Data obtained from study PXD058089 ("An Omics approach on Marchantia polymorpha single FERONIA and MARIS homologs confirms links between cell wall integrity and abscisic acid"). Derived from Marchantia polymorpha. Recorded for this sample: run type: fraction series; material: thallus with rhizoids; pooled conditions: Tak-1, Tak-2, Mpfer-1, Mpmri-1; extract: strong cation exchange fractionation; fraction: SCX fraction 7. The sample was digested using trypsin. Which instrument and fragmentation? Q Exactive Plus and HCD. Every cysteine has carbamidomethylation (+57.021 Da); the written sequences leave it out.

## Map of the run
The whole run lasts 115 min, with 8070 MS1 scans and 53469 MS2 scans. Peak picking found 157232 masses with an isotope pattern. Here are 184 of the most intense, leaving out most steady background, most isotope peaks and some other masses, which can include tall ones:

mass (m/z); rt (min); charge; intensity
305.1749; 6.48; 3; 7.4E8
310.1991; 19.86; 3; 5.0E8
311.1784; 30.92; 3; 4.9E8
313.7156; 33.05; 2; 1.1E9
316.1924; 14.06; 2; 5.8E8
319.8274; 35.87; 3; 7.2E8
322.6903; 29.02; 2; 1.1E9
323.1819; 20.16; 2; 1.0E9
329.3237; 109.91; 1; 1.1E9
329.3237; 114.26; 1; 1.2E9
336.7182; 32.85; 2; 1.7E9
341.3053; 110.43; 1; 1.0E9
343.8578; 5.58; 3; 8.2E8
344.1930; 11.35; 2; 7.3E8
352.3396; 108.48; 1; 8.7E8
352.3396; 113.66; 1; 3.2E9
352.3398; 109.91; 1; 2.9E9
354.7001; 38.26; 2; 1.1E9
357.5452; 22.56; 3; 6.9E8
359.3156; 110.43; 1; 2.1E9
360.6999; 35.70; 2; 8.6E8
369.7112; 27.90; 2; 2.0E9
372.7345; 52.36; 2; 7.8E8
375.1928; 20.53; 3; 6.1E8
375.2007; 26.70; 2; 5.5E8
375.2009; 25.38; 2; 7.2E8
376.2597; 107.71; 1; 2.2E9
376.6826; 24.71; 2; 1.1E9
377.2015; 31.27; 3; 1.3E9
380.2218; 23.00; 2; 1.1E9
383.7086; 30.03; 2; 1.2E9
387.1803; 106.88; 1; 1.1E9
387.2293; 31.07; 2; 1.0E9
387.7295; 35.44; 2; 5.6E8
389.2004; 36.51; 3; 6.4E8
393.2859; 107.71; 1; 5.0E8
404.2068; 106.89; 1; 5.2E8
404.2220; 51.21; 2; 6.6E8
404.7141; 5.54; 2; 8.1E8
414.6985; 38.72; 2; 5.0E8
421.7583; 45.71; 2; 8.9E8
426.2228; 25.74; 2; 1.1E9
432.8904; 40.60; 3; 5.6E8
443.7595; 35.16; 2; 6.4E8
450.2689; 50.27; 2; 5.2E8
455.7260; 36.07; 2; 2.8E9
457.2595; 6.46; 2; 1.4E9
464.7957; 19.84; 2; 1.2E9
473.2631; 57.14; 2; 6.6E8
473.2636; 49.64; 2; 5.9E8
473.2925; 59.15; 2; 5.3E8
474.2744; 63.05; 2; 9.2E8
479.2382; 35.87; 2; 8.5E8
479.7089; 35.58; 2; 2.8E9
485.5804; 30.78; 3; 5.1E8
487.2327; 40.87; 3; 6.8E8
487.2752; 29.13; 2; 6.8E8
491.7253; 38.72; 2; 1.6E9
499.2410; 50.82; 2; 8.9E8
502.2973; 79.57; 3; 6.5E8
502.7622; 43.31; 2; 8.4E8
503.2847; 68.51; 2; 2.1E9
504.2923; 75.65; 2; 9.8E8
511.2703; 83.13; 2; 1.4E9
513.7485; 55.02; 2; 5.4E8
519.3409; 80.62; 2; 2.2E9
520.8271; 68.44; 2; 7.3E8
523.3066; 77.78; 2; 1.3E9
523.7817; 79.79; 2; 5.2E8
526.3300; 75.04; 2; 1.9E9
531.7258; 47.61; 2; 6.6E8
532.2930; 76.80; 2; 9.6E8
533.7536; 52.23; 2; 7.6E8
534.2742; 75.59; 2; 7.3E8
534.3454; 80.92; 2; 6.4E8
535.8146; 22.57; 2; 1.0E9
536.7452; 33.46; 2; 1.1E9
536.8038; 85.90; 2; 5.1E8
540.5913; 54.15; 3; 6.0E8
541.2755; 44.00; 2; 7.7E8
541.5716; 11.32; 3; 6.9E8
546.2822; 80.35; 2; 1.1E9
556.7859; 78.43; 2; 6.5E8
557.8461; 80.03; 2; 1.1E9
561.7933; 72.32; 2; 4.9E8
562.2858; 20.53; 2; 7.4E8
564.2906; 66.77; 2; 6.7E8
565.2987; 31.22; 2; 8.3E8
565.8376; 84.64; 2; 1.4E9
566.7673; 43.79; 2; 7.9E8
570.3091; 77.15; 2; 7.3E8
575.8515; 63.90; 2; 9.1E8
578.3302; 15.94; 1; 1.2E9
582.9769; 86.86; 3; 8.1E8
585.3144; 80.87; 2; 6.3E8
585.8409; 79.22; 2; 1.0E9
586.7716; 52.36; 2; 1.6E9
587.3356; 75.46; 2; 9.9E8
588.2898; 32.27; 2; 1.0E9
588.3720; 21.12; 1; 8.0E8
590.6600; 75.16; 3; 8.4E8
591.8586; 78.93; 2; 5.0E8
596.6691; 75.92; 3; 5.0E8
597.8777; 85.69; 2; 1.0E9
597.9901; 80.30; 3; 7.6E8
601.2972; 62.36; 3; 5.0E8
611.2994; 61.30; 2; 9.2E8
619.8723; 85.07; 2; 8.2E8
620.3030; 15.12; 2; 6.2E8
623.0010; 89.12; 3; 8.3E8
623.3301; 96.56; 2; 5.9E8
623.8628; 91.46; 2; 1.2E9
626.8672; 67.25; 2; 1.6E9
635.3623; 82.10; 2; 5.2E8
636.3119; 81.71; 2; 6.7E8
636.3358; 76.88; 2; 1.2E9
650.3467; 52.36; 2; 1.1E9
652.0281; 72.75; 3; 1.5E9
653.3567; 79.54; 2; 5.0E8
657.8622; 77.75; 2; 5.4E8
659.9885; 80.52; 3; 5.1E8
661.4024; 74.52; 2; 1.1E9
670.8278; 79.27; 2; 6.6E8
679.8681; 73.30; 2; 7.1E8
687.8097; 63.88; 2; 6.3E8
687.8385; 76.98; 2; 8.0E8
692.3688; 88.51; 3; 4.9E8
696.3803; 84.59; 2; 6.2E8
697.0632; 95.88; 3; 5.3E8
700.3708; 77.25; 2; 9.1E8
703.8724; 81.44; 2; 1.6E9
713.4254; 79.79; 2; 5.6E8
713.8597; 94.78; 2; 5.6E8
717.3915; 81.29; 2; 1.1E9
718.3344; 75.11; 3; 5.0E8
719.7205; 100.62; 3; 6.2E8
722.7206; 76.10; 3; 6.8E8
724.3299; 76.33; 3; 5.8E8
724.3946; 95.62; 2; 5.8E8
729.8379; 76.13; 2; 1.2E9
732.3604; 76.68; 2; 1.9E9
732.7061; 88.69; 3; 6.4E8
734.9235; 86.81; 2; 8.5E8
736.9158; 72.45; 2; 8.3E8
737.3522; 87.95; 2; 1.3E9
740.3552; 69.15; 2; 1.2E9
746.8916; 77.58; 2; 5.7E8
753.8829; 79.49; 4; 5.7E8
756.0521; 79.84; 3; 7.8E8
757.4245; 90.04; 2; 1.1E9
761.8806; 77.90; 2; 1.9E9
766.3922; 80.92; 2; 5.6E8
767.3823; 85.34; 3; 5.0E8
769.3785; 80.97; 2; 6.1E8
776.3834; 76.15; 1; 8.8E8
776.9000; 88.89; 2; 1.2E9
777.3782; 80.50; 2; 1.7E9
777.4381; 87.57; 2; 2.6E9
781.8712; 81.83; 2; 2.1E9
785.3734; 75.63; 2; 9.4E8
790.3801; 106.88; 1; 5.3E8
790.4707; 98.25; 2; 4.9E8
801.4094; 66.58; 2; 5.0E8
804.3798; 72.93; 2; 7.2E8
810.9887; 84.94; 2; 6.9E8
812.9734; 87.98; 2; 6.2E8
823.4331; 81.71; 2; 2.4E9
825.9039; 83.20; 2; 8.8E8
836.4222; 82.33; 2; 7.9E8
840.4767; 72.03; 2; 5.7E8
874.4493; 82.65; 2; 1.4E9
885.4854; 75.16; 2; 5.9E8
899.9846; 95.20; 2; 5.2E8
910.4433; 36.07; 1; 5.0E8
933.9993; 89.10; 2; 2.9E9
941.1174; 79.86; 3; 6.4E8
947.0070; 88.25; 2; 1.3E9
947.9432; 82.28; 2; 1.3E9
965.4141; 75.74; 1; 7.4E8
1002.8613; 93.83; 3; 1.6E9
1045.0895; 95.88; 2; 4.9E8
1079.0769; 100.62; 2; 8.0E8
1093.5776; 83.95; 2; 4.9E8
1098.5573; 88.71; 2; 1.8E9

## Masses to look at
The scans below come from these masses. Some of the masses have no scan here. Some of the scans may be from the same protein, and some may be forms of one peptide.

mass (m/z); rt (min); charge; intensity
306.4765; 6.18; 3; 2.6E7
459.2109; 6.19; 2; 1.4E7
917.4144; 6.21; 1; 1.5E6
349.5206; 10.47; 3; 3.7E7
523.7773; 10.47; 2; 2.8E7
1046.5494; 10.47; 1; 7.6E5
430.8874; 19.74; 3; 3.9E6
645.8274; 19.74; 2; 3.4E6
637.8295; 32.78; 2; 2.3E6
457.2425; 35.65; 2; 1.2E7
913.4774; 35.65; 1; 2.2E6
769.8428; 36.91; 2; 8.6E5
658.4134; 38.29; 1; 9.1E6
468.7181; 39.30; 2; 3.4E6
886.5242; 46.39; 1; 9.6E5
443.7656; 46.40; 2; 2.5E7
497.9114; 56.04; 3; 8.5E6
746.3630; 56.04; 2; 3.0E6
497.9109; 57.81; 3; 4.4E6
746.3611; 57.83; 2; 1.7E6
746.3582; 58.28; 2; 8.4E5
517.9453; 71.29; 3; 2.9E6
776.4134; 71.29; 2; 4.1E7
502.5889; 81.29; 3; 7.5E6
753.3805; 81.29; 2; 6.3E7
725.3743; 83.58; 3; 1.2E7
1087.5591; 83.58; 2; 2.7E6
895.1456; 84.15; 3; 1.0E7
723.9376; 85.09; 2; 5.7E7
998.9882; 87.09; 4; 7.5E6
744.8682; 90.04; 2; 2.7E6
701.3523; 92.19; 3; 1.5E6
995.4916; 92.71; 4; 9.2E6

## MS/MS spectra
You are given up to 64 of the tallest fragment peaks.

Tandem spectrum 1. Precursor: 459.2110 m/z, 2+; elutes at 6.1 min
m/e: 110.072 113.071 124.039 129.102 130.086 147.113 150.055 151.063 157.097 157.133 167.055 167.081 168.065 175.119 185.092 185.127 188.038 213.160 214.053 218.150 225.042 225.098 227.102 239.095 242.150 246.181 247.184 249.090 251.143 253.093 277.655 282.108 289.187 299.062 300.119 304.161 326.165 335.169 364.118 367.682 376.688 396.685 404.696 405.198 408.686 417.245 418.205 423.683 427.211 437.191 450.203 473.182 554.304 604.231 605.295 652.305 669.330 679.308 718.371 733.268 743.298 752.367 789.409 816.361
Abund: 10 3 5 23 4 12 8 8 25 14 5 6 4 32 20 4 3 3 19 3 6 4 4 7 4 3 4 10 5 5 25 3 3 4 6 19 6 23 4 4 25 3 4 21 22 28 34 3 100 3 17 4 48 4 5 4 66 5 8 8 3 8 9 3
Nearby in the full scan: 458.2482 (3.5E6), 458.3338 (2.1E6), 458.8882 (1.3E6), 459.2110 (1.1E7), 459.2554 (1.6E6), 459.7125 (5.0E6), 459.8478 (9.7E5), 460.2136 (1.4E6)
Proposed sequence: TM(ox)DHLER, probability 99%
Annotation: 175.119: y1, 304.161: y2, 417.245: y3, 554.304: y4, 277.655: y4++, 669.330: y5, 335.169: y5++, 816.361: y6, 408.686: y6++, 249.090: b2, 364.118: b3, 743.298: b6, 652.305: y5-NH3, 326.165: y5-H2O++, 752.367: y6-CH4SO, 376.688: y6-CH4SO++, 185.092: b2-CH4SO, 300.119: b3-CH4SO, 679.308: b6-CH4SO, 427.211: prec-CH4SO++, 450.203: prec-H2O++, 225.098: internal DH-CO, 253.093: internal DH, 110.072: immonium H

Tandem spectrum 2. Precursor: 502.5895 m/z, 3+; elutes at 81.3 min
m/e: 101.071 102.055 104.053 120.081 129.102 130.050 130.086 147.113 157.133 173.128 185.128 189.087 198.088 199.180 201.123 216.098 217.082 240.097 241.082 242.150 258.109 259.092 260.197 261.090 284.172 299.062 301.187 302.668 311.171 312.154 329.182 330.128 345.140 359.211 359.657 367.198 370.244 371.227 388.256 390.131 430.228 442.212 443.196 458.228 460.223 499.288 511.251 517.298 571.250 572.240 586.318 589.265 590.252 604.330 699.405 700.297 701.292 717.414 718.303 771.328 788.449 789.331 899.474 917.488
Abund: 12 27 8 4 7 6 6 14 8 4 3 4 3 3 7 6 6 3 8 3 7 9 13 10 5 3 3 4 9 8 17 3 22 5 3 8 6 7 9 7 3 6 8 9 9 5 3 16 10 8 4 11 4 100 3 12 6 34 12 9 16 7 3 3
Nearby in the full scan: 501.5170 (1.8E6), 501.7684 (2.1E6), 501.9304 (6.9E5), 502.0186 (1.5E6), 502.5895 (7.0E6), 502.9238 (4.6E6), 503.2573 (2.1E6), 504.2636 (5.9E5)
Proposed sequence: QSLMEEALSEQIK, probability 99%
Annotation: 147.113: y1, 260.197: y2, 388.256: y3, 517.298: y4, 604.330: y5, 302.668: y5++, 717.414: y6, 359.211: y6++, 788.449: y7, 917.488: y8, 216.098: b2, 329.182: b3, 460.223: b4, 589.265: b5, 718.303: b6, 129.102: y1-H2O, 130.086: y1-NH3, 370.244: y3-H2O, 371.227: y3-NH3, 499.288: y4-H2O, 586.318: y5-H2O, 699.405: y6-H2O, 198.088: b2-H2O, 311.171: b3-H2O, 312.154: b3-NH3, 442.212: b4-H2O, 443.196: b4-NH3, 571.250: b5-H2O, 572.240: b5-NH3, 700.297: b6-H2O, 771.328: b7-H2O, 101.071: a1, 301.187: a3, 157.133: internal AL-CO, 173.128: internal SL-CO, 185.128: internal AL, 189.087: internal SE-CO, 201.123: internal SL, 217.082: internal SE, 240.097: internal EQ-H2O, 241.082: internal EE-H2O, 242.150: internal QI, 258.109: internal EQ, 259.092: internal EE, 261.090: internal ME, 330.128: internal EEA, 345.140: internal SEQ, 390.131: internal MEE, 102.055: immonium E, 104.053: immonium M

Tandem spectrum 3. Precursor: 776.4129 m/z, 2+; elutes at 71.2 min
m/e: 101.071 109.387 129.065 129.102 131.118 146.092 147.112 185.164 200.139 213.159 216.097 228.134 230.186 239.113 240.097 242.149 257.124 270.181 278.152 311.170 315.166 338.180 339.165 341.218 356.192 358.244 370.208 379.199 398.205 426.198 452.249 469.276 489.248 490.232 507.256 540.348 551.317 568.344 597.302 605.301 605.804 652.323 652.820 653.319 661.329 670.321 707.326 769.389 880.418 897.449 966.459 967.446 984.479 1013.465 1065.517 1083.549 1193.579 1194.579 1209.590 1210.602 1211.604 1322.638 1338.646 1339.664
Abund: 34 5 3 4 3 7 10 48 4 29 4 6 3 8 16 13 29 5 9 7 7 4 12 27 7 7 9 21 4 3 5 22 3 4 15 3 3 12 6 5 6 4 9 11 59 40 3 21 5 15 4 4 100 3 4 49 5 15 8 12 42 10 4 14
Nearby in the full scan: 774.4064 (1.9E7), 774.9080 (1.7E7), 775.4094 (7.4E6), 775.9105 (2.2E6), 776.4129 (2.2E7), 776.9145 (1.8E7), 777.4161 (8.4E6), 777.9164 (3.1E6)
Proposed sequence: VLQQVSQVYQTMK, probability 99%
Annotation: 147.112: y1, 278.152: y2, 379.199: y3, 507.256: y4, 670.321: y5, 769.389: y6, 897.449: y7, 984.479: y8, 1083.549: y9, 1211.604: y10, 1339.664: y11, 213.159: b2, 341.218: b3, 469.276: b4, 568.344: b5, 129.102: y1-H2O, 489.248: y4-H2O, 490.232: y4-NH3, 880.418: y7-NH3, 967.446: y8-NH3, 1194.579: y10-NH3, 597.302: y10-H2O++, 1322.638: y11-NH3, 661.329: y11-H2O++, 452.249: b4-NH3, 551.317: b5-NH3, 185.164: a2, 540.348: a5, 200.139: internal QV-CO, 216.097: internal SQ, 228.134: internal QV, 242.149: internal LQ, 257.124: internal QQ, 315.166: internal QVS, 356.192: internal QQV, 370.208: internal LQQ, 101.071: immonium Q

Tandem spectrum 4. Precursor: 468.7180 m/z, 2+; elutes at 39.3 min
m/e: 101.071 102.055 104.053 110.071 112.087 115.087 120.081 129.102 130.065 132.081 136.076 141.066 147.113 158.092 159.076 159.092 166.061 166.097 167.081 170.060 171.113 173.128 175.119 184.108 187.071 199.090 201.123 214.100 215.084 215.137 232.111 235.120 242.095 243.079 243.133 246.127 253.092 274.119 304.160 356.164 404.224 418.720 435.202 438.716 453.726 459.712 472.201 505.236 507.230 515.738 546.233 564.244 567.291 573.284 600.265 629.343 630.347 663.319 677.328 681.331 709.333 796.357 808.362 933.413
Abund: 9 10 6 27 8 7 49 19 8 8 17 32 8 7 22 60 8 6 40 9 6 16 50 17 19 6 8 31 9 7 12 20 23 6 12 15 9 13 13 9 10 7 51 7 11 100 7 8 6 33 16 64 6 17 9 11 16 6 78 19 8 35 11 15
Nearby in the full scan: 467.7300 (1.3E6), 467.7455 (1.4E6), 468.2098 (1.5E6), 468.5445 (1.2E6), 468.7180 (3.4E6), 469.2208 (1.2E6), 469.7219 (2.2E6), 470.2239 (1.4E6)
Proposed sequence: QMLEMER, probability 99%
Annotation: 175.119: y1, 304.160: y2, 435.202: y3, 564.244: y4, 677.328: y5, 808.362: y6, 158.092: y1-NH3, 546.233: y4-H2O, 242.095: b2-H2O, 243.079: b2-NH3, 356.164: b3-NH3, 101.071: a1, 232.111: a2, 459.712: prec-H2O++, 102.055: immonium E, 104.053: immonium M, 112.087: immonium R-NH3

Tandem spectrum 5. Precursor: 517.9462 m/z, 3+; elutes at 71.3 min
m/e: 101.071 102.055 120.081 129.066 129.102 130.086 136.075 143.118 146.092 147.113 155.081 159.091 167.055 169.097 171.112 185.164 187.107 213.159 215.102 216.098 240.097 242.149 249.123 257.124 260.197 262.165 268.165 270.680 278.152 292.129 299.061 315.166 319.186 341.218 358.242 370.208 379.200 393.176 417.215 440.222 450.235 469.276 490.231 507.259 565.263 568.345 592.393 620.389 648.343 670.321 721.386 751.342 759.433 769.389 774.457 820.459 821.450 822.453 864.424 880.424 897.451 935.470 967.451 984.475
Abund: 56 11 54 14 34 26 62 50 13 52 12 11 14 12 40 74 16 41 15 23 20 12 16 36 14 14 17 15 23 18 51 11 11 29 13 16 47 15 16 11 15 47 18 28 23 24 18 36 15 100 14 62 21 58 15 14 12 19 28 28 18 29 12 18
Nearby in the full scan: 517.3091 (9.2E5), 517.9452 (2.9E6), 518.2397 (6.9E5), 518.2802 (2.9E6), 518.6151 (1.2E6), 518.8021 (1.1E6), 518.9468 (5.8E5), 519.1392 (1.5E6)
The same neutral mass as scan 3, at another charge and at about the same time. The peaks in common include scan 3's y1, y2, y3, y4, y5, y6, y7 and y8.
Proposed sequence: VLQQVSQVYQTMK, probability 99%
Annotation: 147.113: y1, 278.152: y2, 379.200: y3, 507.259: y4, 670.321: y5, 769.389: y6, 897.451: y7, 984.475: y8, 213.159: b2, 341.218: b3, 469.276: b4, 568.345: b5, 129.102: y1-H2O, 130.086: y1-NH3, 490.231: y4-NH3, 880.424: y7-NH3, 440.222: y7-H2O++, 967.451: y8-NH3, 185.164: a2, 169.097: internal VS-H2O, 187.107: internal VS, 216.098: internal SQ, 242.149: internal LQ, 257.124: internal QQ, 292.129: internal YQ, 315.166: internal QVS, 370.208: internal LQQ, 393.176: internal YQT, 101.071: immonium Q, 136.075: immonium Y

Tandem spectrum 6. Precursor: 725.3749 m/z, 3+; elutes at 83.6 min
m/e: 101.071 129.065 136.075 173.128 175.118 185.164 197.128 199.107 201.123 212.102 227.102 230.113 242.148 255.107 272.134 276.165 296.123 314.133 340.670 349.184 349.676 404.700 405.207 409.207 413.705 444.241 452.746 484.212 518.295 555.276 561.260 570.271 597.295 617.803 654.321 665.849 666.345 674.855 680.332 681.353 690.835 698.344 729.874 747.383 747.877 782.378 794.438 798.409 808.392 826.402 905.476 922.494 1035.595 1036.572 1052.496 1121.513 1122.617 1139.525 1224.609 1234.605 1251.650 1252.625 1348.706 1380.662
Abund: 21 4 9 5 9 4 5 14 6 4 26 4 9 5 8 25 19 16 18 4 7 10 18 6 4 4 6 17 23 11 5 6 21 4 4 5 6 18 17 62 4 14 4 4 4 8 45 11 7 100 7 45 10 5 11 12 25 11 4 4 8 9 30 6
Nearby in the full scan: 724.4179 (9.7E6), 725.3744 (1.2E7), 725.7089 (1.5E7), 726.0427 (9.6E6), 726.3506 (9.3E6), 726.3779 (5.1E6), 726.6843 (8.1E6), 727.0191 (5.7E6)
Proposed sequence: DRPDLTQPESLQLYLETR, probability 99%
Annotation: 175.118: y1, 276.165: y2, 405.207: y3, 518.295: y4, 681.353: y5, 794.438: y6, 922.494: y7, 1122.617: y9, 1251.650: y10, 1348.706: y11, 674.855: y11++, 272.134: b2, 484.212: b4, 597.295: b5, 698.344: b6, 349.676: b6++, 826.402: b7, 413.705: b7++, 1052.496: b9, 1139.525: b10, 570.271: b10++, 1380.662: b12, 690.835: b12++, 747.383: b13++, 905.476: y7-NH3, 452.746: y7-H2O++, 665.849: y11-H2O++, 666.345: y11-NH3++, 729.874: y12-H2O++, 255.107: b2-NH3, 680.332: b6-H2O, 340.670: b6-H2O++, 808.392: b7-H2O, 404.700: b7-H2O++, 1121.513: b10-H2O, 561.260: b10-H2O++, 1234.605: b11-H2O, 617.803: b11-H2O++, 798.409: a7, 173.128: internal SL-CO, 199.107: internal PE-CO, 201.123: internal SL, 212.102: internal TQ-H2O, 227.102: internal PE, 230.113: internal TQ, 242.148: internal LQ, 296.123: internal PES-H2O, 314.133: internal PES, 555.276: internal PDLTQ, 101.071: immonium Q, 136.075: immonium Y

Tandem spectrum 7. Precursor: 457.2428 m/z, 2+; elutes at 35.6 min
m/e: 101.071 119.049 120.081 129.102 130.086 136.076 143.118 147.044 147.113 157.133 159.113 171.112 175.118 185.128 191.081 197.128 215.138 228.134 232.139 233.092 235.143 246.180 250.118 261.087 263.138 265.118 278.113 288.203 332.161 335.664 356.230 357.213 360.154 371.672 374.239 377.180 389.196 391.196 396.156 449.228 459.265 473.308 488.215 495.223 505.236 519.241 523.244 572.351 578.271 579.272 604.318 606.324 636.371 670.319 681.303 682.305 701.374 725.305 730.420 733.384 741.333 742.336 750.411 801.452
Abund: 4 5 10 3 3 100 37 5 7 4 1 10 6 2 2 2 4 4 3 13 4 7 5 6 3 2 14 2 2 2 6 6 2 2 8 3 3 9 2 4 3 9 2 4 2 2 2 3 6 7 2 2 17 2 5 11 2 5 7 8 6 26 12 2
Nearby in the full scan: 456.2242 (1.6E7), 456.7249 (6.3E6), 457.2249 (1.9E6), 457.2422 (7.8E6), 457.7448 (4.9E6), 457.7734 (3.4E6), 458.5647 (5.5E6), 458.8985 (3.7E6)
Proposed sequence: YNYVQVK, probability 99%
Annotation: 147.113: y1, 246.180: y2, 374.239: y3, 473.308: y4, 636.371: y5, 750.411: y6, 278.113: b2, 129.102: y1-H2O, 130.086: y1-NH3, 356.230: y3-H2O, 357.213: y3-NH3, 733.384: y6-NH3, 261.087: b2-NH3, 250.118: a2, 228.134: internal VQ, 235.143: internal YV-CO, 263.138: internal YV, 377.180: internal NYV, 391.196: internal YVQ, 505.236: internal NYVQ, 101.071: immonium Q, 136.076: immonium Y

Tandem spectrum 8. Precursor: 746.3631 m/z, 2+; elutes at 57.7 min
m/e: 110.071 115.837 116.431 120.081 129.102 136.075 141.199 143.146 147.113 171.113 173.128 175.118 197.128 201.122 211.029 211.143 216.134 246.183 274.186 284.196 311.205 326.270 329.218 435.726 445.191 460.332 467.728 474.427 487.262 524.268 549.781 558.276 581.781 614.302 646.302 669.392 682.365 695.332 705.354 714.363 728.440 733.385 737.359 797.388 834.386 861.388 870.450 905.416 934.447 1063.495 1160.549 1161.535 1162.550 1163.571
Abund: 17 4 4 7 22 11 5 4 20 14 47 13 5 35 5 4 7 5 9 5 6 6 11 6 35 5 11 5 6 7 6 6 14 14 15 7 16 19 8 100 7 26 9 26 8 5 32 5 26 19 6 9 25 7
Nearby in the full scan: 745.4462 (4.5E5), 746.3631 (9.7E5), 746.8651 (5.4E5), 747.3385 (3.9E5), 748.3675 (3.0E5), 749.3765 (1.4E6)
Proposed sequence: SIEDIHGLM(ox)SM(ox)VK, probability 99%
Annotation: 147.113: y1, 246.183: y2, 797.388: y7, 934.447: y8, 467.728: y8++, 524.268: y9++, 1162.550: y10, 581.781: y10++, 646.302: y11++, 201.122: b2, 445.191: b4, 558.276: b5, 695.332: b6, 129.102: y1-H2O, 329.218: y3-CH4SO, 733.385: y7-CH4SO, 870.450: y8-CH4SO, 435.726: y8-CH4SO++, 549.781: y10-CH4SO++, 614.302: y11-CH4SO++, 173.128: a2, 714.363: prec-CH4SO++, 737.359: prec-H2O++, 171.113: internal GL, 110.071: immonium H

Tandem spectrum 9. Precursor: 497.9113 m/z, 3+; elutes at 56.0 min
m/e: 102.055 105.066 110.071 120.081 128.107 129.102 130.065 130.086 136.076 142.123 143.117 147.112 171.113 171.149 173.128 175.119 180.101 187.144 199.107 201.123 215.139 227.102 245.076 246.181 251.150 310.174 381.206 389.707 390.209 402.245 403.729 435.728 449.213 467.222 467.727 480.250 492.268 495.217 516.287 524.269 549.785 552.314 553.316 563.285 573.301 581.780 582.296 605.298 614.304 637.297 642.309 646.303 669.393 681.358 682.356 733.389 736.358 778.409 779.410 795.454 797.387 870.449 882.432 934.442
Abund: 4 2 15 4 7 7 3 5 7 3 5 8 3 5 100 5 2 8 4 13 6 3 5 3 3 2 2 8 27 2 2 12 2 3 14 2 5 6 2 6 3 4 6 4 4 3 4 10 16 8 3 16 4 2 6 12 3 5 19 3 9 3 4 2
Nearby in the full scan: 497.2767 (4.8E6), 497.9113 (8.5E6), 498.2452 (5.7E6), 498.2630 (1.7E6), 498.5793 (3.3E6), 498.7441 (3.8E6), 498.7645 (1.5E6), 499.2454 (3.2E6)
Same neutral mass as scan 8, at another charge, but 2 min earlier. Shared peaks include scan 8's y1, y2, y7, y8, y8++, y9++, y10++ and y11++.
Proposed sequence: SIEDIHGLM(ox)SM(ox)VK, probability 99%
Annotation: 147.112: y1, 246.181: y2, 480.250: y4, 797.387: y7, 934.442: y8, 467.727: y8++, 524.269: y9++, 581.780: y10++, 646.303: y11++, 201.123: b2, 129.102: y1-H2O, 130.086: y1-NH3, 563.285: y5-CH4SO, 733.389: y7-CH4SO, 870.449: y8-CH4SO, 435.728: y8-CH4SO++, 492.268: y9-CH4SO++, 549.785: y10-CH4SO++, 614.304: y11-CH4SO++, 637.297: y11-H2O++, 173.128: a2, 143.117: internal GL-CO, 171.113: internal GL, 245.076: internal ED, 251.150: internal IH, 495.217: internal EDIH, 102.055: immonium E, 110.071: immonium H

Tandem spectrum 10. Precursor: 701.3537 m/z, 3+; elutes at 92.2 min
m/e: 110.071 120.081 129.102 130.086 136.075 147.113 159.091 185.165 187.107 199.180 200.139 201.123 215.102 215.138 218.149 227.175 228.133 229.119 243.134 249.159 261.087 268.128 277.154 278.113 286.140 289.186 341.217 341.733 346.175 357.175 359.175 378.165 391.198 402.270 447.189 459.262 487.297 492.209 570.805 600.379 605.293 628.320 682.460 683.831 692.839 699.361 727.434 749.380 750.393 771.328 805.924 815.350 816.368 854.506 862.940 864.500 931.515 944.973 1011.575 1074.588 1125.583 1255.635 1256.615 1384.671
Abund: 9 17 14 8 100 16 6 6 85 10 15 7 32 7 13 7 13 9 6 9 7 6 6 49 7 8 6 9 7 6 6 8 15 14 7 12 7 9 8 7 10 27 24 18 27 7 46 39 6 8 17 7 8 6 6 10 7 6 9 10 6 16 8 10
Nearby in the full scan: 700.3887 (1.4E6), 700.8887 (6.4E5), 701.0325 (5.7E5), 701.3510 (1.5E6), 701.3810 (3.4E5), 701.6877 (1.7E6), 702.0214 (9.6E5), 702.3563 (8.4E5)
Proposed sequence: DVYNLLEN(deam)EFHPLDLAAK, probability 99%
Annotation: 147.113: y1, 218.149: y2, 289.186: y3, 402.270: y4, 727.434: y7, 864.500: y8, 570.805: y10++, 1255.635: y11, 628.320: y11++, 1384.671: y12, 692.839: y12++, 749.380: y13++, 805.924: y14++, 862.940: y15++, 215.102: b2, 378.165: b3, 492.209: b4, 605.293: b5, 129.102: y1-H2O, 130.086: y1-NH3, 200.139: y2-H2O, 201.123: y2-NH3, 683.831: y12-H2O++, 187.107: a2, 199.180: internal LL-CO, 215.138: internal LE-CO, 227.175: internal LL, 228.133: internal NL, 229.119: internal LD, 243.134: internal LE, 278.113: internal YN, 341.217: internal NLL, 391.198: internal YNL, 110.071: immonium H, 120.081: immonium F, 136.075: immonium Y

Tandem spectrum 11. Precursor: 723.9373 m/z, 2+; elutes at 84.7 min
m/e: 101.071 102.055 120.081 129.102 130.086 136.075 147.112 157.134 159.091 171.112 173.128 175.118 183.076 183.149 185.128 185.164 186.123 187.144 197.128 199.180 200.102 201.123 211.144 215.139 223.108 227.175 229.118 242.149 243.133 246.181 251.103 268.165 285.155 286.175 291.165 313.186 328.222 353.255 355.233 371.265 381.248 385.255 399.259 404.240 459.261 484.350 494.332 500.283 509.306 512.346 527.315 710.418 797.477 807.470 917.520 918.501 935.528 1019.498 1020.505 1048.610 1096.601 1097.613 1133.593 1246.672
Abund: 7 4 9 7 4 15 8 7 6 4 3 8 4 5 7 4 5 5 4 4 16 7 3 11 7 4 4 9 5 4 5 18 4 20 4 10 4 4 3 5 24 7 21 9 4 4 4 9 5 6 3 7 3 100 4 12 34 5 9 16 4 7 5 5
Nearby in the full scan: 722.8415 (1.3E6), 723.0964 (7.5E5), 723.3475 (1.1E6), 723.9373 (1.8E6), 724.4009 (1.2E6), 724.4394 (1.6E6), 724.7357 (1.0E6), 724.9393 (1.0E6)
Proposed sequence: ALTLIQPPLPVER, probability 99%
Annotation: 175.118: y1, 500.283: y4, 710.418: y6, 807.470: y7, 404.240: y7++, 935.528: y8, 1048.610: y9, 185.128: b2, 286.175: b3, 399.259: b4, 512.346: b5, 917.520: y8-H2O, 918.501: y8-NH3, 459.261: y8-H2O++, 268.165: b3-H2O, 381.248: b4-H2O, 494.332: b5-H2O, 157.134: a2, 371.265: a4, 484.350: a5, 183.149: internal PL-CO, 187.144: internal LT-CO, 197.128: internal PV, 199.180: internal LI-CO, 201.123: internal VE-CO, 211.144: internal PL, 215.139: internal LT, 227.175: internal LI, 229.118: internal VE, 242.149: internal IQ, 328.222: internal LTL, 355.233: internal LIQ, 101.071: immonium Q, 102.055: immonium E

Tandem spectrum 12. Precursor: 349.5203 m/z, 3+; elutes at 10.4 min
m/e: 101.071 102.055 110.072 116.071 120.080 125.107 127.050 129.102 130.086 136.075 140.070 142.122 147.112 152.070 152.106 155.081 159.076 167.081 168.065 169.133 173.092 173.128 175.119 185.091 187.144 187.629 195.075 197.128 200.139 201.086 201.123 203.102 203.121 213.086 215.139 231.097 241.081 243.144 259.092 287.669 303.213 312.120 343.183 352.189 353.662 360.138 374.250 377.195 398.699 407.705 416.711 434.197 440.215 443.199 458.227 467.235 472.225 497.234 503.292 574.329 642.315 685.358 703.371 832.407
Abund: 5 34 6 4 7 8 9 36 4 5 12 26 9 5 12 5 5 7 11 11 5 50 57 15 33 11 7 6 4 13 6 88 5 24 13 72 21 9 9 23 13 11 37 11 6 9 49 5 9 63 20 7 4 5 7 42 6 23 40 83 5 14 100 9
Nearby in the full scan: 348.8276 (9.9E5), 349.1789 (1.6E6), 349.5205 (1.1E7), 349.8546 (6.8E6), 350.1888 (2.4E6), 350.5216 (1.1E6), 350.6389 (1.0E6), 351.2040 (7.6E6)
Proposed sequence: LTEEAEAKR, probability 99%
Annotation: 175.119: y1, 303.213: y2, 374.250: y3, 187.629: y3++, 503.292: y4, 574.329: y5, 287.669: y5++, 703.371: y6, 352.189: y6++, 832.407: y7, 416.711: y7++, 467.235: y8++, 215.139: b2, 243.144: y4-H2O++, 685.358: y6-H2O, 343.183: y6-H2O++, 407.705: y7-H2O++, 458.227: y8-H2O++, 197.128: b2-H2O, 187.144: a2, 173.092: internal EA-CO, 200.139: internal AK, 201.086: internal EA, 203.102: internal TE-CO, 213.086: internal TE-H2O, 231.097: internal TE, 241.081: internal EE-H2O, 259.092: internal EE, 360.138: internal TEE, 102.055: immonium E

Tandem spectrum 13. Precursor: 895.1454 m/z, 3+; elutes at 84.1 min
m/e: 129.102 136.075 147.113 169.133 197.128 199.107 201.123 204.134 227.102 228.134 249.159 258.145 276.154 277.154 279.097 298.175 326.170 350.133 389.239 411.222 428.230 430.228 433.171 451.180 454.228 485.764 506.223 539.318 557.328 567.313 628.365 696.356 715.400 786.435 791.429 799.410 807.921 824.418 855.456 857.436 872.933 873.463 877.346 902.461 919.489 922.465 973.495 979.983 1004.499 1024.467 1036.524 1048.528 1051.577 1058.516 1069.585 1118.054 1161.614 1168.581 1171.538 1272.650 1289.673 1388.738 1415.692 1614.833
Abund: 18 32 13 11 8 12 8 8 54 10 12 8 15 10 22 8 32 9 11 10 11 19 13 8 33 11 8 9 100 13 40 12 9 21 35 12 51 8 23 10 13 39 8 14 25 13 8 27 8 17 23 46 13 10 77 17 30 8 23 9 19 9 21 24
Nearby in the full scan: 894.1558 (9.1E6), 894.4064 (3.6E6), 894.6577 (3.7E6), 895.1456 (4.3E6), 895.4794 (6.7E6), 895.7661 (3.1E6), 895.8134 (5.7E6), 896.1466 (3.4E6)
Proposed sequence: LSDKLSAASPVPEVQLEQYAPALEK, probability 99%
Annotation: 147.113: y1, 276.154: y2, 389.239: y3, 628.365: y6, 791.429: y7, 919.489: y8, 1048.528: y9, 1161.614: y10, 1289.673: y11, 1388.738: y12, 1614.833: y14, 807.921: y14++, 201.123: b2, 557.328: b5, 715.400: b7, 786.435: b8, 873.463: b9, 485.764: b10++, 1069.585: b11, 129.102: y1-H2O, 258.145: y2-H2O, 902.461: y8-NH3, 1272.650: y11-NH3, 799.410: y14-NH3++, 539.318: b5-H2O, 855.456: b9-H2O, 428.230: b9-H2O++, 1051.577: b11-H2O, 169.133: internal PV-CO, 197.128: internal PV, 199.107: internal PE-CO, 227.102: internal PE, 228.134: internal VQ, 326.170: internal VPE, 411.222: internal PALE, 454.228: internal PEVQ, 567.313: internal PEVQL, 696.356: internal PEVQLE, 136.075: immonium Y
Further peaks fit a co-eluting peptide: YDATYIDVSNKPQWFLEANPEGK (3+, m/z 895.77): 204.134: y2, 279.097: b2, 350.133: b3, 430.228: y4, 451.180: b4, 857.436: y8, 1004.499: y9, 1415.692: y12

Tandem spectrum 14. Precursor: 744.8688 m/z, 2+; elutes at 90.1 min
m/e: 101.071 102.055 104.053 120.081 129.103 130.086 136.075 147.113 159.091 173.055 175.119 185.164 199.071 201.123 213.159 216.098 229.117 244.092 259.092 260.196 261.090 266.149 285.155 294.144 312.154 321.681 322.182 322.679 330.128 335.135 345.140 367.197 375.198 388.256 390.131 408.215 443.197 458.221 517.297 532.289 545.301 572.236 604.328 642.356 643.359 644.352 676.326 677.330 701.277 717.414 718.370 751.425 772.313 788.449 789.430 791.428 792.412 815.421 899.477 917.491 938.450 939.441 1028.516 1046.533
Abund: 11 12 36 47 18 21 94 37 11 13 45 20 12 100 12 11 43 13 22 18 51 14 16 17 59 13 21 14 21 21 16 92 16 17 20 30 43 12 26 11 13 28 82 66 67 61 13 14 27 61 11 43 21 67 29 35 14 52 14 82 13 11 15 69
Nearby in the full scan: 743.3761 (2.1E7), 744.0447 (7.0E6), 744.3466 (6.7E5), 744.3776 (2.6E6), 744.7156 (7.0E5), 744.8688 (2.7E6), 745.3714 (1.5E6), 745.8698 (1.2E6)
Against scan 2, the neutral mass is about 17.02 Da lighter. Shared peaks include that scan's y1, y2, y3, y4, y5, y6, y7 and y8. Shifted by that mass: that scan's b2 to 199.071, b3 to 312.154, b4 to 443.197, b5 to 572.236, b6 to 701.277.
Proposed sequence: (pyro)-QSLMEEALSEQIK, probability 99%
Annotation: 147.113: y1, 260.196: y2, 388.256: y3, 517.297: y4, 604.328: y5, 717.414: y6, 788.449: y7, 917.491: y8, 1046.533: y9, 199.071: b2, 312.154: b3, 443.197: b4, 572.236: b5, 701.277: b6, 772.313: b7, 129.103: y1-H2O, 130.086: y1-NH3, 899.477: y8-H2O, 1028.516: y9-H2O, 294.144: b3-H2O, 330.128: internal EEA, 345.140: internal SEQ, 390.131: internal MEE, 458.221: internal LSEQ, 101.071: immonium Q, 102.055: immonium E, 104.053: immonium M

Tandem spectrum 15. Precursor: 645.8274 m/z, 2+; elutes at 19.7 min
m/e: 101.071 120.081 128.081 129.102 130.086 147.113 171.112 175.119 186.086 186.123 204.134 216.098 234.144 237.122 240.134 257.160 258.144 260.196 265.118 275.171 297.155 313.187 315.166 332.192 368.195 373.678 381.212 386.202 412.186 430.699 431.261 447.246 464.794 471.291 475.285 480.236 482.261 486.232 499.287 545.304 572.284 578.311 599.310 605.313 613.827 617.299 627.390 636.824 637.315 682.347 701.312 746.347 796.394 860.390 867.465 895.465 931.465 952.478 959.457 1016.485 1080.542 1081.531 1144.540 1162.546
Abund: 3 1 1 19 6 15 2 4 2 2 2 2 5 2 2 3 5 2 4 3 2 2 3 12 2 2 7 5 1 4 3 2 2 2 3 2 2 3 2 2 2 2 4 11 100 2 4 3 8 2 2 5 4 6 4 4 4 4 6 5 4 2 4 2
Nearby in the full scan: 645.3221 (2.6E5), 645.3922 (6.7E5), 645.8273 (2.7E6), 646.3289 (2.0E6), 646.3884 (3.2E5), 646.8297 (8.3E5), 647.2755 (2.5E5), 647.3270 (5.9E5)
Proposed sequence: RAEELM(ox)NVGQK, probability 99%
Annotation: 147.113: y1, 275.171: y2, 332.192: y3, 431.261: y4, 545.304: y5, 486.232: b4, 599.310: b5, 746.347: b6, 373.678: b6++, 860.390: b7, 430.699: b7++, 959.457: b8, 480.236: b8++, 1016.485: b9, 1144.540: b10, 129.102: y1-H2O, 130.086: y1-NH3, 257.160: y2-H2O, 258.144: y2-NH3, 315.166: y3-NH3, 682.347: b6-CH4SO, 796.394: b7-CH4SO, 895.465: b8-CH4SO, 952.478: b9-CH4SO, 1080.542: b10-CH4SO, 931.465: a8, 613.827: prec-CH4SO++, 636.824: prec-H2O++, 637.315: prec-NH3++, 101.071: immonium Q

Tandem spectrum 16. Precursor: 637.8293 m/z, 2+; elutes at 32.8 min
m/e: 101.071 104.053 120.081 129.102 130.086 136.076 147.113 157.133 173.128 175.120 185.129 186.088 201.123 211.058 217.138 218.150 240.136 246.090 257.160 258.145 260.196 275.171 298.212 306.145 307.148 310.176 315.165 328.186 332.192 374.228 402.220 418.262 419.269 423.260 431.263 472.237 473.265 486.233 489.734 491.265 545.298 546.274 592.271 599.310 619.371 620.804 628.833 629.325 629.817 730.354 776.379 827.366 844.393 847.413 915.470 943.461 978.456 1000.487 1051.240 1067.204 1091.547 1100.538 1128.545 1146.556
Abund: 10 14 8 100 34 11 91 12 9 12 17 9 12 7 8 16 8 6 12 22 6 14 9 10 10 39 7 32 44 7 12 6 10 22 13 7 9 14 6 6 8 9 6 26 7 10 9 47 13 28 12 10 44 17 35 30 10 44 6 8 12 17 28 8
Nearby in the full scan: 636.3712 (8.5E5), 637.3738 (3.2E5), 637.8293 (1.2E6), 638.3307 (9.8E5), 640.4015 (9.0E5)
Against scan 15, the neutral mass is about 16.00 Da lighter. The peaks in common include scan 15's b4, b5, y1, y2, y3, y4 and y5. Moved by the same mass, divided by the ion's charge: scan 15's b6 to 730.354, b7 to 844.393, b8 to 943.461, b8++ to 472.237, b9 to 1000.487.
Proposed sequence: RAEELMNVGQK, probability 99%
Annotation: 147.113: y1, 275.171: y2, 332.192: y3, 431.263: y4, 545.298: y5, 486.233: b4, 599.310: b5, 730.354: b6, 844.393: b7, 943.461: b8, 472.237: b8++, 1000.487: b9, 1128.545: b10, 129.102: y1-H2O, 130.086: y1-NH3, 257.160: y2-H2O, 258.145: y2-NH3, 315.165: y3-NH3, 1100.538: y10-H2O, 827.366: b7-NH3, 915.470: a8, 628.833: prec-H2O++, 629.325: prec-NH3++, 186.088: internal GQ, 246.090: internal MN, 101.071: immonium Q, 104.053: immonium M

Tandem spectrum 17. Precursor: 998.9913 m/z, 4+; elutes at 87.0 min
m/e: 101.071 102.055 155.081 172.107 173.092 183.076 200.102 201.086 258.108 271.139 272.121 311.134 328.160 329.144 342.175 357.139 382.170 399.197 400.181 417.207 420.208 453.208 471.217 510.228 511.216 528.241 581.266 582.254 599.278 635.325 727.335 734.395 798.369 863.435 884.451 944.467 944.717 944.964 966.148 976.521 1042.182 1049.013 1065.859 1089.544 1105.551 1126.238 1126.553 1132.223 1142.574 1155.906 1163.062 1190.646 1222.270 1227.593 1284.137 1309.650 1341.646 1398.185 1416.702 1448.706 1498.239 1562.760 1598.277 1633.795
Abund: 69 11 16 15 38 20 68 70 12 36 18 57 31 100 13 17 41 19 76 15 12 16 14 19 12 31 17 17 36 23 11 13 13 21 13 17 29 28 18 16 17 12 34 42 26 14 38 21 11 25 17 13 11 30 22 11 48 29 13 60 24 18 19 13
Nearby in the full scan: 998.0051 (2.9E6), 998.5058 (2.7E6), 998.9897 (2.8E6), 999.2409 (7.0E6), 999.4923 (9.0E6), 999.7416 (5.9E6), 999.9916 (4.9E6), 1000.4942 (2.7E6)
Proposed sequence: AEQAQAQAAEVTLDIEDLEAEKRPEDLM(ox)LSYVSGEK, probability 98%
Annotation: 420.208: y4, 1142.574: y10, 884.451: y15++, 1049.013: y18++, 1105.551: y19++, 1163.062: y20++, 1227.593: y21++, 1284.137: y22++, 1341.646: y23++, 1398.185: y24++, 1448.706: y25++, 966.148: y25+++, 1498.239: y26++, 1562.760: y27++, 1042.182: y27+++, 1598.277: y28++, 1065.859: y28+++, 1633.795: y29++, 1089.544: y29+++, 1132.223: y30+++, 1155.906: y31+++, 1222.270: y33+++, 201.086: b2, 329.144: b3, 400.181: b4, 528.241: b5, 599.278: b6, 727.335: b7, 798.369: b8, 1309.650: y23-CH4SO++, 1416.702: y25-CH4SO++, 183.076: b2-H2O, 311.134: b3-H2O, 382.170: b4-H2O, 510.228: b5-H2O, 511.216: b5-NH3, 581.266: b6-H2O, 582.254: b6-NH3, 173.092: a2, 172.107: internal QA-CO, 200.102: internal QA, 258.108: internal EQ, 271.139: internal AQA, 272.121: internal AAE, 328.160: internal QAQ, 342.175: internal AQAA, 399.197: internal QAQA, 101.071: immonium Q, 102.055: immonium E

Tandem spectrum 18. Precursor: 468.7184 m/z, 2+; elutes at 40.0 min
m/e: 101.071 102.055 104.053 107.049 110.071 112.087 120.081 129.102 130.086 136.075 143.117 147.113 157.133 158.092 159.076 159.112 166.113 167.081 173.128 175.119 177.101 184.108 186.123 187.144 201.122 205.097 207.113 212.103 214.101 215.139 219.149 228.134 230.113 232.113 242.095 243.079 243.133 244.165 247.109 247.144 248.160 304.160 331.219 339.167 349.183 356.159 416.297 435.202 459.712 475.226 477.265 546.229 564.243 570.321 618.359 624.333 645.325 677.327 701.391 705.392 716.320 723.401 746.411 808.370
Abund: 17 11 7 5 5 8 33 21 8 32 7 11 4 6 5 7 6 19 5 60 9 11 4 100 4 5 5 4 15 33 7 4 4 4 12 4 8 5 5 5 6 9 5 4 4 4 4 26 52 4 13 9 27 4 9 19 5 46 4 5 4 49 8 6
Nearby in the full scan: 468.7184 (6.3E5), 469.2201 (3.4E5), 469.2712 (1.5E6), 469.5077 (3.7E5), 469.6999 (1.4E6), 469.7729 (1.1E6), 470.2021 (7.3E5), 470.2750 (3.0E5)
The same precursor as scan 4. Shared peaks include that scan's y1, y2, y3, y4, y5 and y6.
Proposed sequence: QMLEMER, probability 99%
Annotation: 175.119: y1, 304.160: y2, 435.202: y3, 564.243: y4, 677.327: y5, 339.167: y5++, 808.370: y6, 158.092: y1-NH3, 546.229: y4-H2O, 242.095: b2-H2O, 243.079: b2-NH3, 356.159: b3-NH3, 101.071: a1, 232.113: a2, 459.712: prec-H2O++, 102.055: immonium E, 104.053: immonium M, 112.087: immonium R-NH3

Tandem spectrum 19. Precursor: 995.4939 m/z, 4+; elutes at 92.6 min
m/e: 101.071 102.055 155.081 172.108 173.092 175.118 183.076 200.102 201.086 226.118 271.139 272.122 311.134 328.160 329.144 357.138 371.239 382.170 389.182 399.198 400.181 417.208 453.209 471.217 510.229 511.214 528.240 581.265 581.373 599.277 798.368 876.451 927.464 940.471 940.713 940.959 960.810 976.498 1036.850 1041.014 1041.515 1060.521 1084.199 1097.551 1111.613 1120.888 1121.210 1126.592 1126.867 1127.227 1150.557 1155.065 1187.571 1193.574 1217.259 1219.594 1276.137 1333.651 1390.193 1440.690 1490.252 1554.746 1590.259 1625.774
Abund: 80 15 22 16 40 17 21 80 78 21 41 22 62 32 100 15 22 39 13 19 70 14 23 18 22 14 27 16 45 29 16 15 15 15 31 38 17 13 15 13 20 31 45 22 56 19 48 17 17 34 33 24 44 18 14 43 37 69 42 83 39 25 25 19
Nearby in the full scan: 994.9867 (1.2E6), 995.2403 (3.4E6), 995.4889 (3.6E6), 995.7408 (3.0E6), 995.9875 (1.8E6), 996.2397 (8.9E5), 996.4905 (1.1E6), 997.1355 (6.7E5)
Proposed sequence: AEQAQAQAAEVTLDIEDLEAEKRPEDLMLSYVSGEK isolated at M+2, probability 98%
Annotation: 1126.592: y10, 876.451: y15++, 940.959: y16++, 976.498: y17++, 1041.014: y18++, 1097.551: y19++, 1155.065: y20++, 1219.594: y21++, 1276.137: y22++, 1333.651: y23++, 1390.193: y24++, 1440.690: y25++, 960.810: y25+++, 1490.252: y26++, 1554.746: y27++, 1036.850: y27+++, 1590.259: y28++, 1060.521: y28+++, 1625.774: y29++, 1084.199: y29+++, 1150.557: y31+++, 201.086: b2, 329.144: b3, 400.181: b4, 528.240: b5, 599.277: b6, 798.368: b8, 183.076: b2-H2O, 311.134: b3-H2O, 382.170: b4-H2O, 510.229: b5-H2O, 511.214: b5-NH3, 581.265: b6-H2O, 173.092: a2, 172.108: internal QA-CO, 200.102: internal QA, 271.139: internal AQA, 272.122: internal AAE, 328.160: internal QAQ, 399.198: internal QAQA, 101.071: immonium Q, 102.055: immonium E, 1041.515: y18++ isotope

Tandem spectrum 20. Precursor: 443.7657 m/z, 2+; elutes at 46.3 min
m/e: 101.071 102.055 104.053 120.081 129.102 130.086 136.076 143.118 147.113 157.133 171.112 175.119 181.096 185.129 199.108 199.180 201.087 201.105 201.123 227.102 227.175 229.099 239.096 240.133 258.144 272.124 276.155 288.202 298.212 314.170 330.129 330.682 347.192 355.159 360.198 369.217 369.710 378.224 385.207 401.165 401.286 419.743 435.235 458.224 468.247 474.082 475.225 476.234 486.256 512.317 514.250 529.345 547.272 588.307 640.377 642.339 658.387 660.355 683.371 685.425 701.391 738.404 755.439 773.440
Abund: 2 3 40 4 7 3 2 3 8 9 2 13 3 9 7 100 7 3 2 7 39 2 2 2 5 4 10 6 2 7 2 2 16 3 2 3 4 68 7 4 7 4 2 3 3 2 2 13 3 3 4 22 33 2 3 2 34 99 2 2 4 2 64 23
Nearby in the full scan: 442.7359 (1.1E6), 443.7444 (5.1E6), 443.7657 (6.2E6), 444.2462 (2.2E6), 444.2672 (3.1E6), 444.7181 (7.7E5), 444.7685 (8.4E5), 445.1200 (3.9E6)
Proposed sequence: LLLAEAEK, probability 99%
Annotation: 147.113: y1, 276.155: y2, 347.192: y3, 476.234: y4, 547.272: y5, 660.355: y6, 330.682: y6++, 773.440: y7, 227.175: b2, 129.102: y1-H2O, 130.086: y1-NH3, 258.144: y2-H2O, 458.224: y4-H2O, 642.339: y6-H2O, 199.180: a2, 157.133: internal LA-CO, 185.129: internal LA, 201.087: internal AE, 272.124: internal AEA, 298.212: internal LLA, 314.170: internal LAE, 330.129: internal EAE, 385.207: internal LAEA, 401.165: internal AEAE, 102.055: immonium E
Further peaks fit a co-eluting peptide: MPEQLIR (2+, m/z 443.74): 175.119: y1, 229.099: b2, 288.202: y2, 401.286: y3, 529.345: y4, 658.387: y5, 755.439: y6

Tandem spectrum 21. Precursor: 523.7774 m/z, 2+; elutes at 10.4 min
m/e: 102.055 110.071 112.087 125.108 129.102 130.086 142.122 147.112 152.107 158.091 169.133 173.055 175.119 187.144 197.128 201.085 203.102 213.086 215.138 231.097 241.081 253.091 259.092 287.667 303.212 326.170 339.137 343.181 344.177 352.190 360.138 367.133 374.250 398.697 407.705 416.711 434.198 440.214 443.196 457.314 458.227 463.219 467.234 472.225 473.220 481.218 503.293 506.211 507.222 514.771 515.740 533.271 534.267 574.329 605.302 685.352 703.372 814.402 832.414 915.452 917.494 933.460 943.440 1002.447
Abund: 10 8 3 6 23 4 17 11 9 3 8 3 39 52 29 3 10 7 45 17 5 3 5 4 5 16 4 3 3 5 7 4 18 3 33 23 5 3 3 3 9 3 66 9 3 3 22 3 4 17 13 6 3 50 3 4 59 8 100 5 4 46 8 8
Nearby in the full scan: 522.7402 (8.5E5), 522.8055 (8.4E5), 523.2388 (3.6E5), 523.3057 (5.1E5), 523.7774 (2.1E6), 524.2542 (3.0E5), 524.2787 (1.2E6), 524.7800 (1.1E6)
The same neutral mass as scan 12, in a different charge state and at about the same time. The peaks in common include scan 12's y4, y5, y5++, y6, y6++, y7, y7++ and y8++.
Proposed sequence: LTEEAEAKR, probability 99%
Annotation: 175.119: y1, 303.212: y2, 374.250: y3, 503.293: y4, 574.329: y5, 287.667: y5++, 703.372: y6, 352.190: y6++, 832.414: y7, 416.711: y7++, 933.460: y8, 467.234: y8++, 215.138: b2, 344.177: b3, 473.220: b4, 158.091: y1-NH3, 343.181: y6-H2O++, 814.402: y7-H2O, 407.705: y7-H2O++, 915.452: y8-H2O, 458.227: y8-H2O++, 197.128: b2-H2O, 326.170: b3-H2O, 187.144: a2, 514.771: prec-H2O++, 201.085: internal EA, 203.102: internal TE-CO, 213.086: internal TE-H2O, 231.097: internal TE, 241.081: internal EE-H2O, 259.092: internal EE, 360.138: internal TEE, 102.055: immonium E, 112.087: immonium R-NH3

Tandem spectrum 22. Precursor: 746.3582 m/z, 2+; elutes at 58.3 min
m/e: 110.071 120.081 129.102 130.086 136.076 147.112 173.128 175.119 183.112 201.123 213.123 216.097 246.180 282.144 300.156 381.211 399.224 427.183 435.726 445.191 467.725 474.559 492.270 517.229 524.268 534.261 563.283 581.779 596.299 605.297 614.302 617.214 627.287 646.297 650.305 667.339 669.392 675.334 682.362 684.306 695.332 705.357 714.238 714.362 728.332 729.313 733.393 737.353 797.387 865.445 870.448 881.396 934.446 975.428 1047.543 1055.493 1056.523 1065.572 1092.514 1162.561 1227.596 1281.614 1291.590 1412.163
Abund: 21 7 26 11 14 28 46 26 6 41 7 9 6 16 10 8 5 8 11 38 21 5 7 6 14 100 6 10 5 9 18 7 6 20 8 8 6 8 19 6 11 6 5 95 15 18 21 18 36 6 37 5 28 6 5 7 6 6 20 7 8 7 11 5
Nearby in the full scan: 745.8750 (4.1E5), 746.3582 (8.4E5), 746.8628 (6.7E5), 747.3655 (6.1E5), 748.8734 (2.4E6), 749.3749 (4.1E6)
The same precursor as scan 8. The peaks in common include scan 8's y2, y7, y8, y8++, y9++, y10, y10++ and y11++.
Proposed sequence: SIEDIHGLM(ox)SM(ox)VK, probability 90%
Annotation: 147.112: y1, 246.180: y2, 627.287: y5, 797.387: y7, 934.446: y8, 467.725: y8++, 524.268: y9++, 1162.561: y10, 581.779: y10++, 1291.590: y11, 646.297: y11++, 201.123: b2, 445.191: b4, 695.332: b6, 865.445: b8, 129.102: y1-H2O, 130.086: y1-NH3, 563.283: y5-CH4SO, 733.393: y7-CH4SO, 870.448: y8-CH4SO, 435.726: y8-CH4SO++, 492.270: y9-CH4SO++, 1227.596: y11-CH4SO, 614.302: y11-CH4SO++, 183.112: b2-H2O, 427.183: b4-H2O, 1281.614: b12-CH4SO, 173.128: a2, 667.339: a6, 714.362: prec-CH4SO++, 737.353: prec-H2O++, 110.071: immonium H

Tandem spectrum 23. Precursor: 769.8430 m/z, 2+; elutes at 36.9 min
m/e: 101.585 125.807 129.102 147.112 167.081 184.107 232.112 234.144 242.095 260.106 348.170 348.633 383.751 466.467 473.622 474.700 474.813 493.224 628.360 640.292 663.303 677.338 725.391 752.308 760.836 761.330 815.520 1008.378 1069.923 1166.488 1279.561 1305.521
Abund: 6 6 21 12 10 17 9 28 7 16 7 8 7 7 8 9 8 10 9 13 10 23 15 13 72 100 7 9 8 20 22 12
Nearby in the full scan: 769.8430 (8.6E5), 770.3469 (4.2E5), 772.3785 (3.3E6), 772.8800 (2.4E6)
Compared with scan 18, the neutral mass is about 602.25 Da heavier. Moved by the same mass, divided by the ion's charge: that scan's y4 to 1166.488 (y9 here), y5 to 1279.561 (y10 here), y5++ to 640.292 (y10++ here).
Proposed sequence: QMLEMEREEESK, probability 55%
Annotation: 147.112: y1, 234.144: y2, 1166.488: y9, 1279.561: y10, 640.292: y10++, 260.106: b2, 1305.521: b10, 129.102: y1-H2O, 242.095: b2-H2O, 232.112: a2, 760.836: prec-H2O++, 761.330: prec-NH3++

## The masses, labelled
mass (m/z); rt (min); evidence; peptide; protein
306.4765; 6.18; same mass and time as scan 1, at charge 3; TM(ox)DHLER; Eukaryotic translation initiation factor 3 subunit A (A0AAF6B5K3)
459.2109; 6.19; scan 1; TM(ox)DHLER; Eukaryotic translation initiation factor 3 subunit A (A0AAF6B5K3)
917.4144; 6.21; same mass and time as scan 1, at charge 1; TM(ox)DHLER; Eukaryotic translation initiation factor 3 subunit A (A0AAF6B5K3)
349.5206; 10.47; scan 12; LTEEAEAKR; Eukaryotic translation initiation factor 3 subunit A (A0AAF6B5K3)
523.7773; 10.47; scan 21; LTEEAEAKR; Eukaryotic translation initiation factor 3 subunit A (A0AAF6B5K3)
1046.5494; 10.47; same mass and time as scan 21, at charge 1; LTEEAEAKR; Eukaryotic translation initiation factor 3 subunit A (A0AAF6B5K3)
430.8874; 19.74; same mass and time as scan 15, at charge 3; RAEELM(ox)NVGQK; Eukaryotic translation initiation factor 3 subunit A (A0AAF6B5K3)
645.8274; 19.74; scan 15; RAEELM(ox)NVGQK; Eukaryotic translation initiation factor 3 subunit A (A0AAF6B5K3)
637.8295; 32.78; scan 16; RAEELMNVGQK; Eukaryotic translation initiation factor 3 subunit A (A0AAF6B5K3)
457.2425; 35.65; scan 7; YNYVQVK; Eukaryotic translation initiation factor 3 subunit A (A0AAF6B5K3)
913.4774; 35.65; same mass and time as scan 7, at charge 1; YNYVQVK; Eukaryotic translation initiation factor 3 subunit A (A0AAF6B5K3)
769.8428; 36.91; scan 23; QMLEMEREEESK (uncertain); Eukaryotic translation initiation factor 3 subunit A (A0AAF6B5K3), if the peptide is right
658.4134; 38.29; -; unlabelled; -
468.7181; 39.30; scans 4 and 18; QMLEMER; Eukaryotic translation initiation factor 3 subunit A (A0AAF6B5K3)
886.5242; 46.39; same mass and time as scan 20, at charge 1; LLLAEAEK; Eukaryotic translation initiation factor 3 subunit A (A0AAF6B5K3)
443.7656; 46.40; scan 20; LLLAEAEK; Eukaryotic translation initiation factor 3 subunit A (A0AAF6B5K3)
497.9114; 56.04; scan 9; SIEDIHGLM(ox)SM(ox)VK; Eukaryotic translation initiation factor 3 subunit A (A0AAF6B5K3)
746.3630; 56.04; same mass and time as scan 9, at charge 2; SIEDIHGLM(ox)SM(ox)VK; Eukaryotic translation initiation factor 3 subunit A (A0AAF6B5K3)
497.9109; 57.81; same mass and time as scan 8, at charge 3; SIEDIHGLM(ox)SM(ox)VK; Eukaryotic translation initiation factor 3 subunit A (A0AAF6B5K3)
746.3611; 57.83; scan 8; SIEDIHGLM(ox)SM(ox)VK; Eukaryotic translation initiation factor 3 subunit A (A0AAF6B5K3)
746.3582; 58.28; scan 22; SIEDIHGLM(ox)SM(ox)VK; Eukaryotic translation initiation factor 3 subunit A (A0AAF6B5K3)
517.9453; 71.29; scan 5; VLQQVSQVYQTMK; Eukaryotic translation initiation factor 3 subunit A (A0AAF6B5K3)
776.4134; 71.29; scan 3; VLQQVSQVYQTMK; Eukaryotic translation initiation factor 3 subunit A (A0AAF6B5K3)
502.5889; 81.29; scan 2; QSLMEEALSEQIK; Eukaryotic translation initiation factor 3 subunit A (A0AAF6B5K3)
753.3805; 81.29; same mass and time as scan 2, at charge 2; QSLMEEALSEQIK; Eukaryotic translation initiation factor 3 subunit A (A0AAF6B5K3)
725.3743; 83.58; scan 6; DRPDLTQPESLQLYLETR; Eukaryotic translation initiation factor 3 subunit A (A0AAF6B5K3)
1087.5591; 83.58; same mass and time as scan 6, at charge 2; DRPDLTQPESLQLYLETR; Eukaryotic translation initiation factor 3 subunit A (A0AAF6B5K3)
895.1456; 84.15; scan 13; LSDKLSAASPVPEVQLEQYAPALEK; Eukaryotic translation initiation factor 3 subunit A (A0AAF6B5K3)
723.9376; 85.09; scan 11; ALTLIQPPLPVER; Eukaryotic translation initiation factor 3 subunit A (A0AAF6B5K3)
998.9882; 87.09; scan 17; AEQAQAQAAEVTLDIEDLEAEKRPEDLM(ox)LSYVSGEK; Eukaryotic translation initiation factor 3 subunit A (A0AAF6B5K3)
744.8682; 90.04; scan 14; (pyro)-QSLMEEALSEQIK; Eukaryotic translation initiation factor 3 subunit A (A0AAF6B5K3)
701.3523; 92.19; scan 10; DVYNLLEN(deam)EFHPLDLAAK; Eukaryotic translation initiation factor 3 subunit A (A0AAF6B5K3)
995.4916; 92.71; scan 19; AEQAQAQAAEVTLDIEDLEAEKRPEDLMLSYVSGEK isolated at M+2; Eukaryotic translation initiation factor 3 subunit A (A0AAF6B5K3)

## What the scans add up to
- Scans 1, 2, 3, 4, 5, 6, 7, 8, 9, 10, 11, 12, 13, 14, 15, 16, 17, 18, 19, 20, 21 and 22: 14 peptides of Eukaryotic translation initiation factor 3 subunit A (Mp_4g02610, A0AAF6B5K3). These scans cover residues 13-23, 100-135, 215-232, 251-263, 394-411, 422-446, 452-464, 490-496, 530-542, 581-587, 599-607, 634-641, 663-675 and 690-696 of its 1094 residues. Scan 23 may belong here too.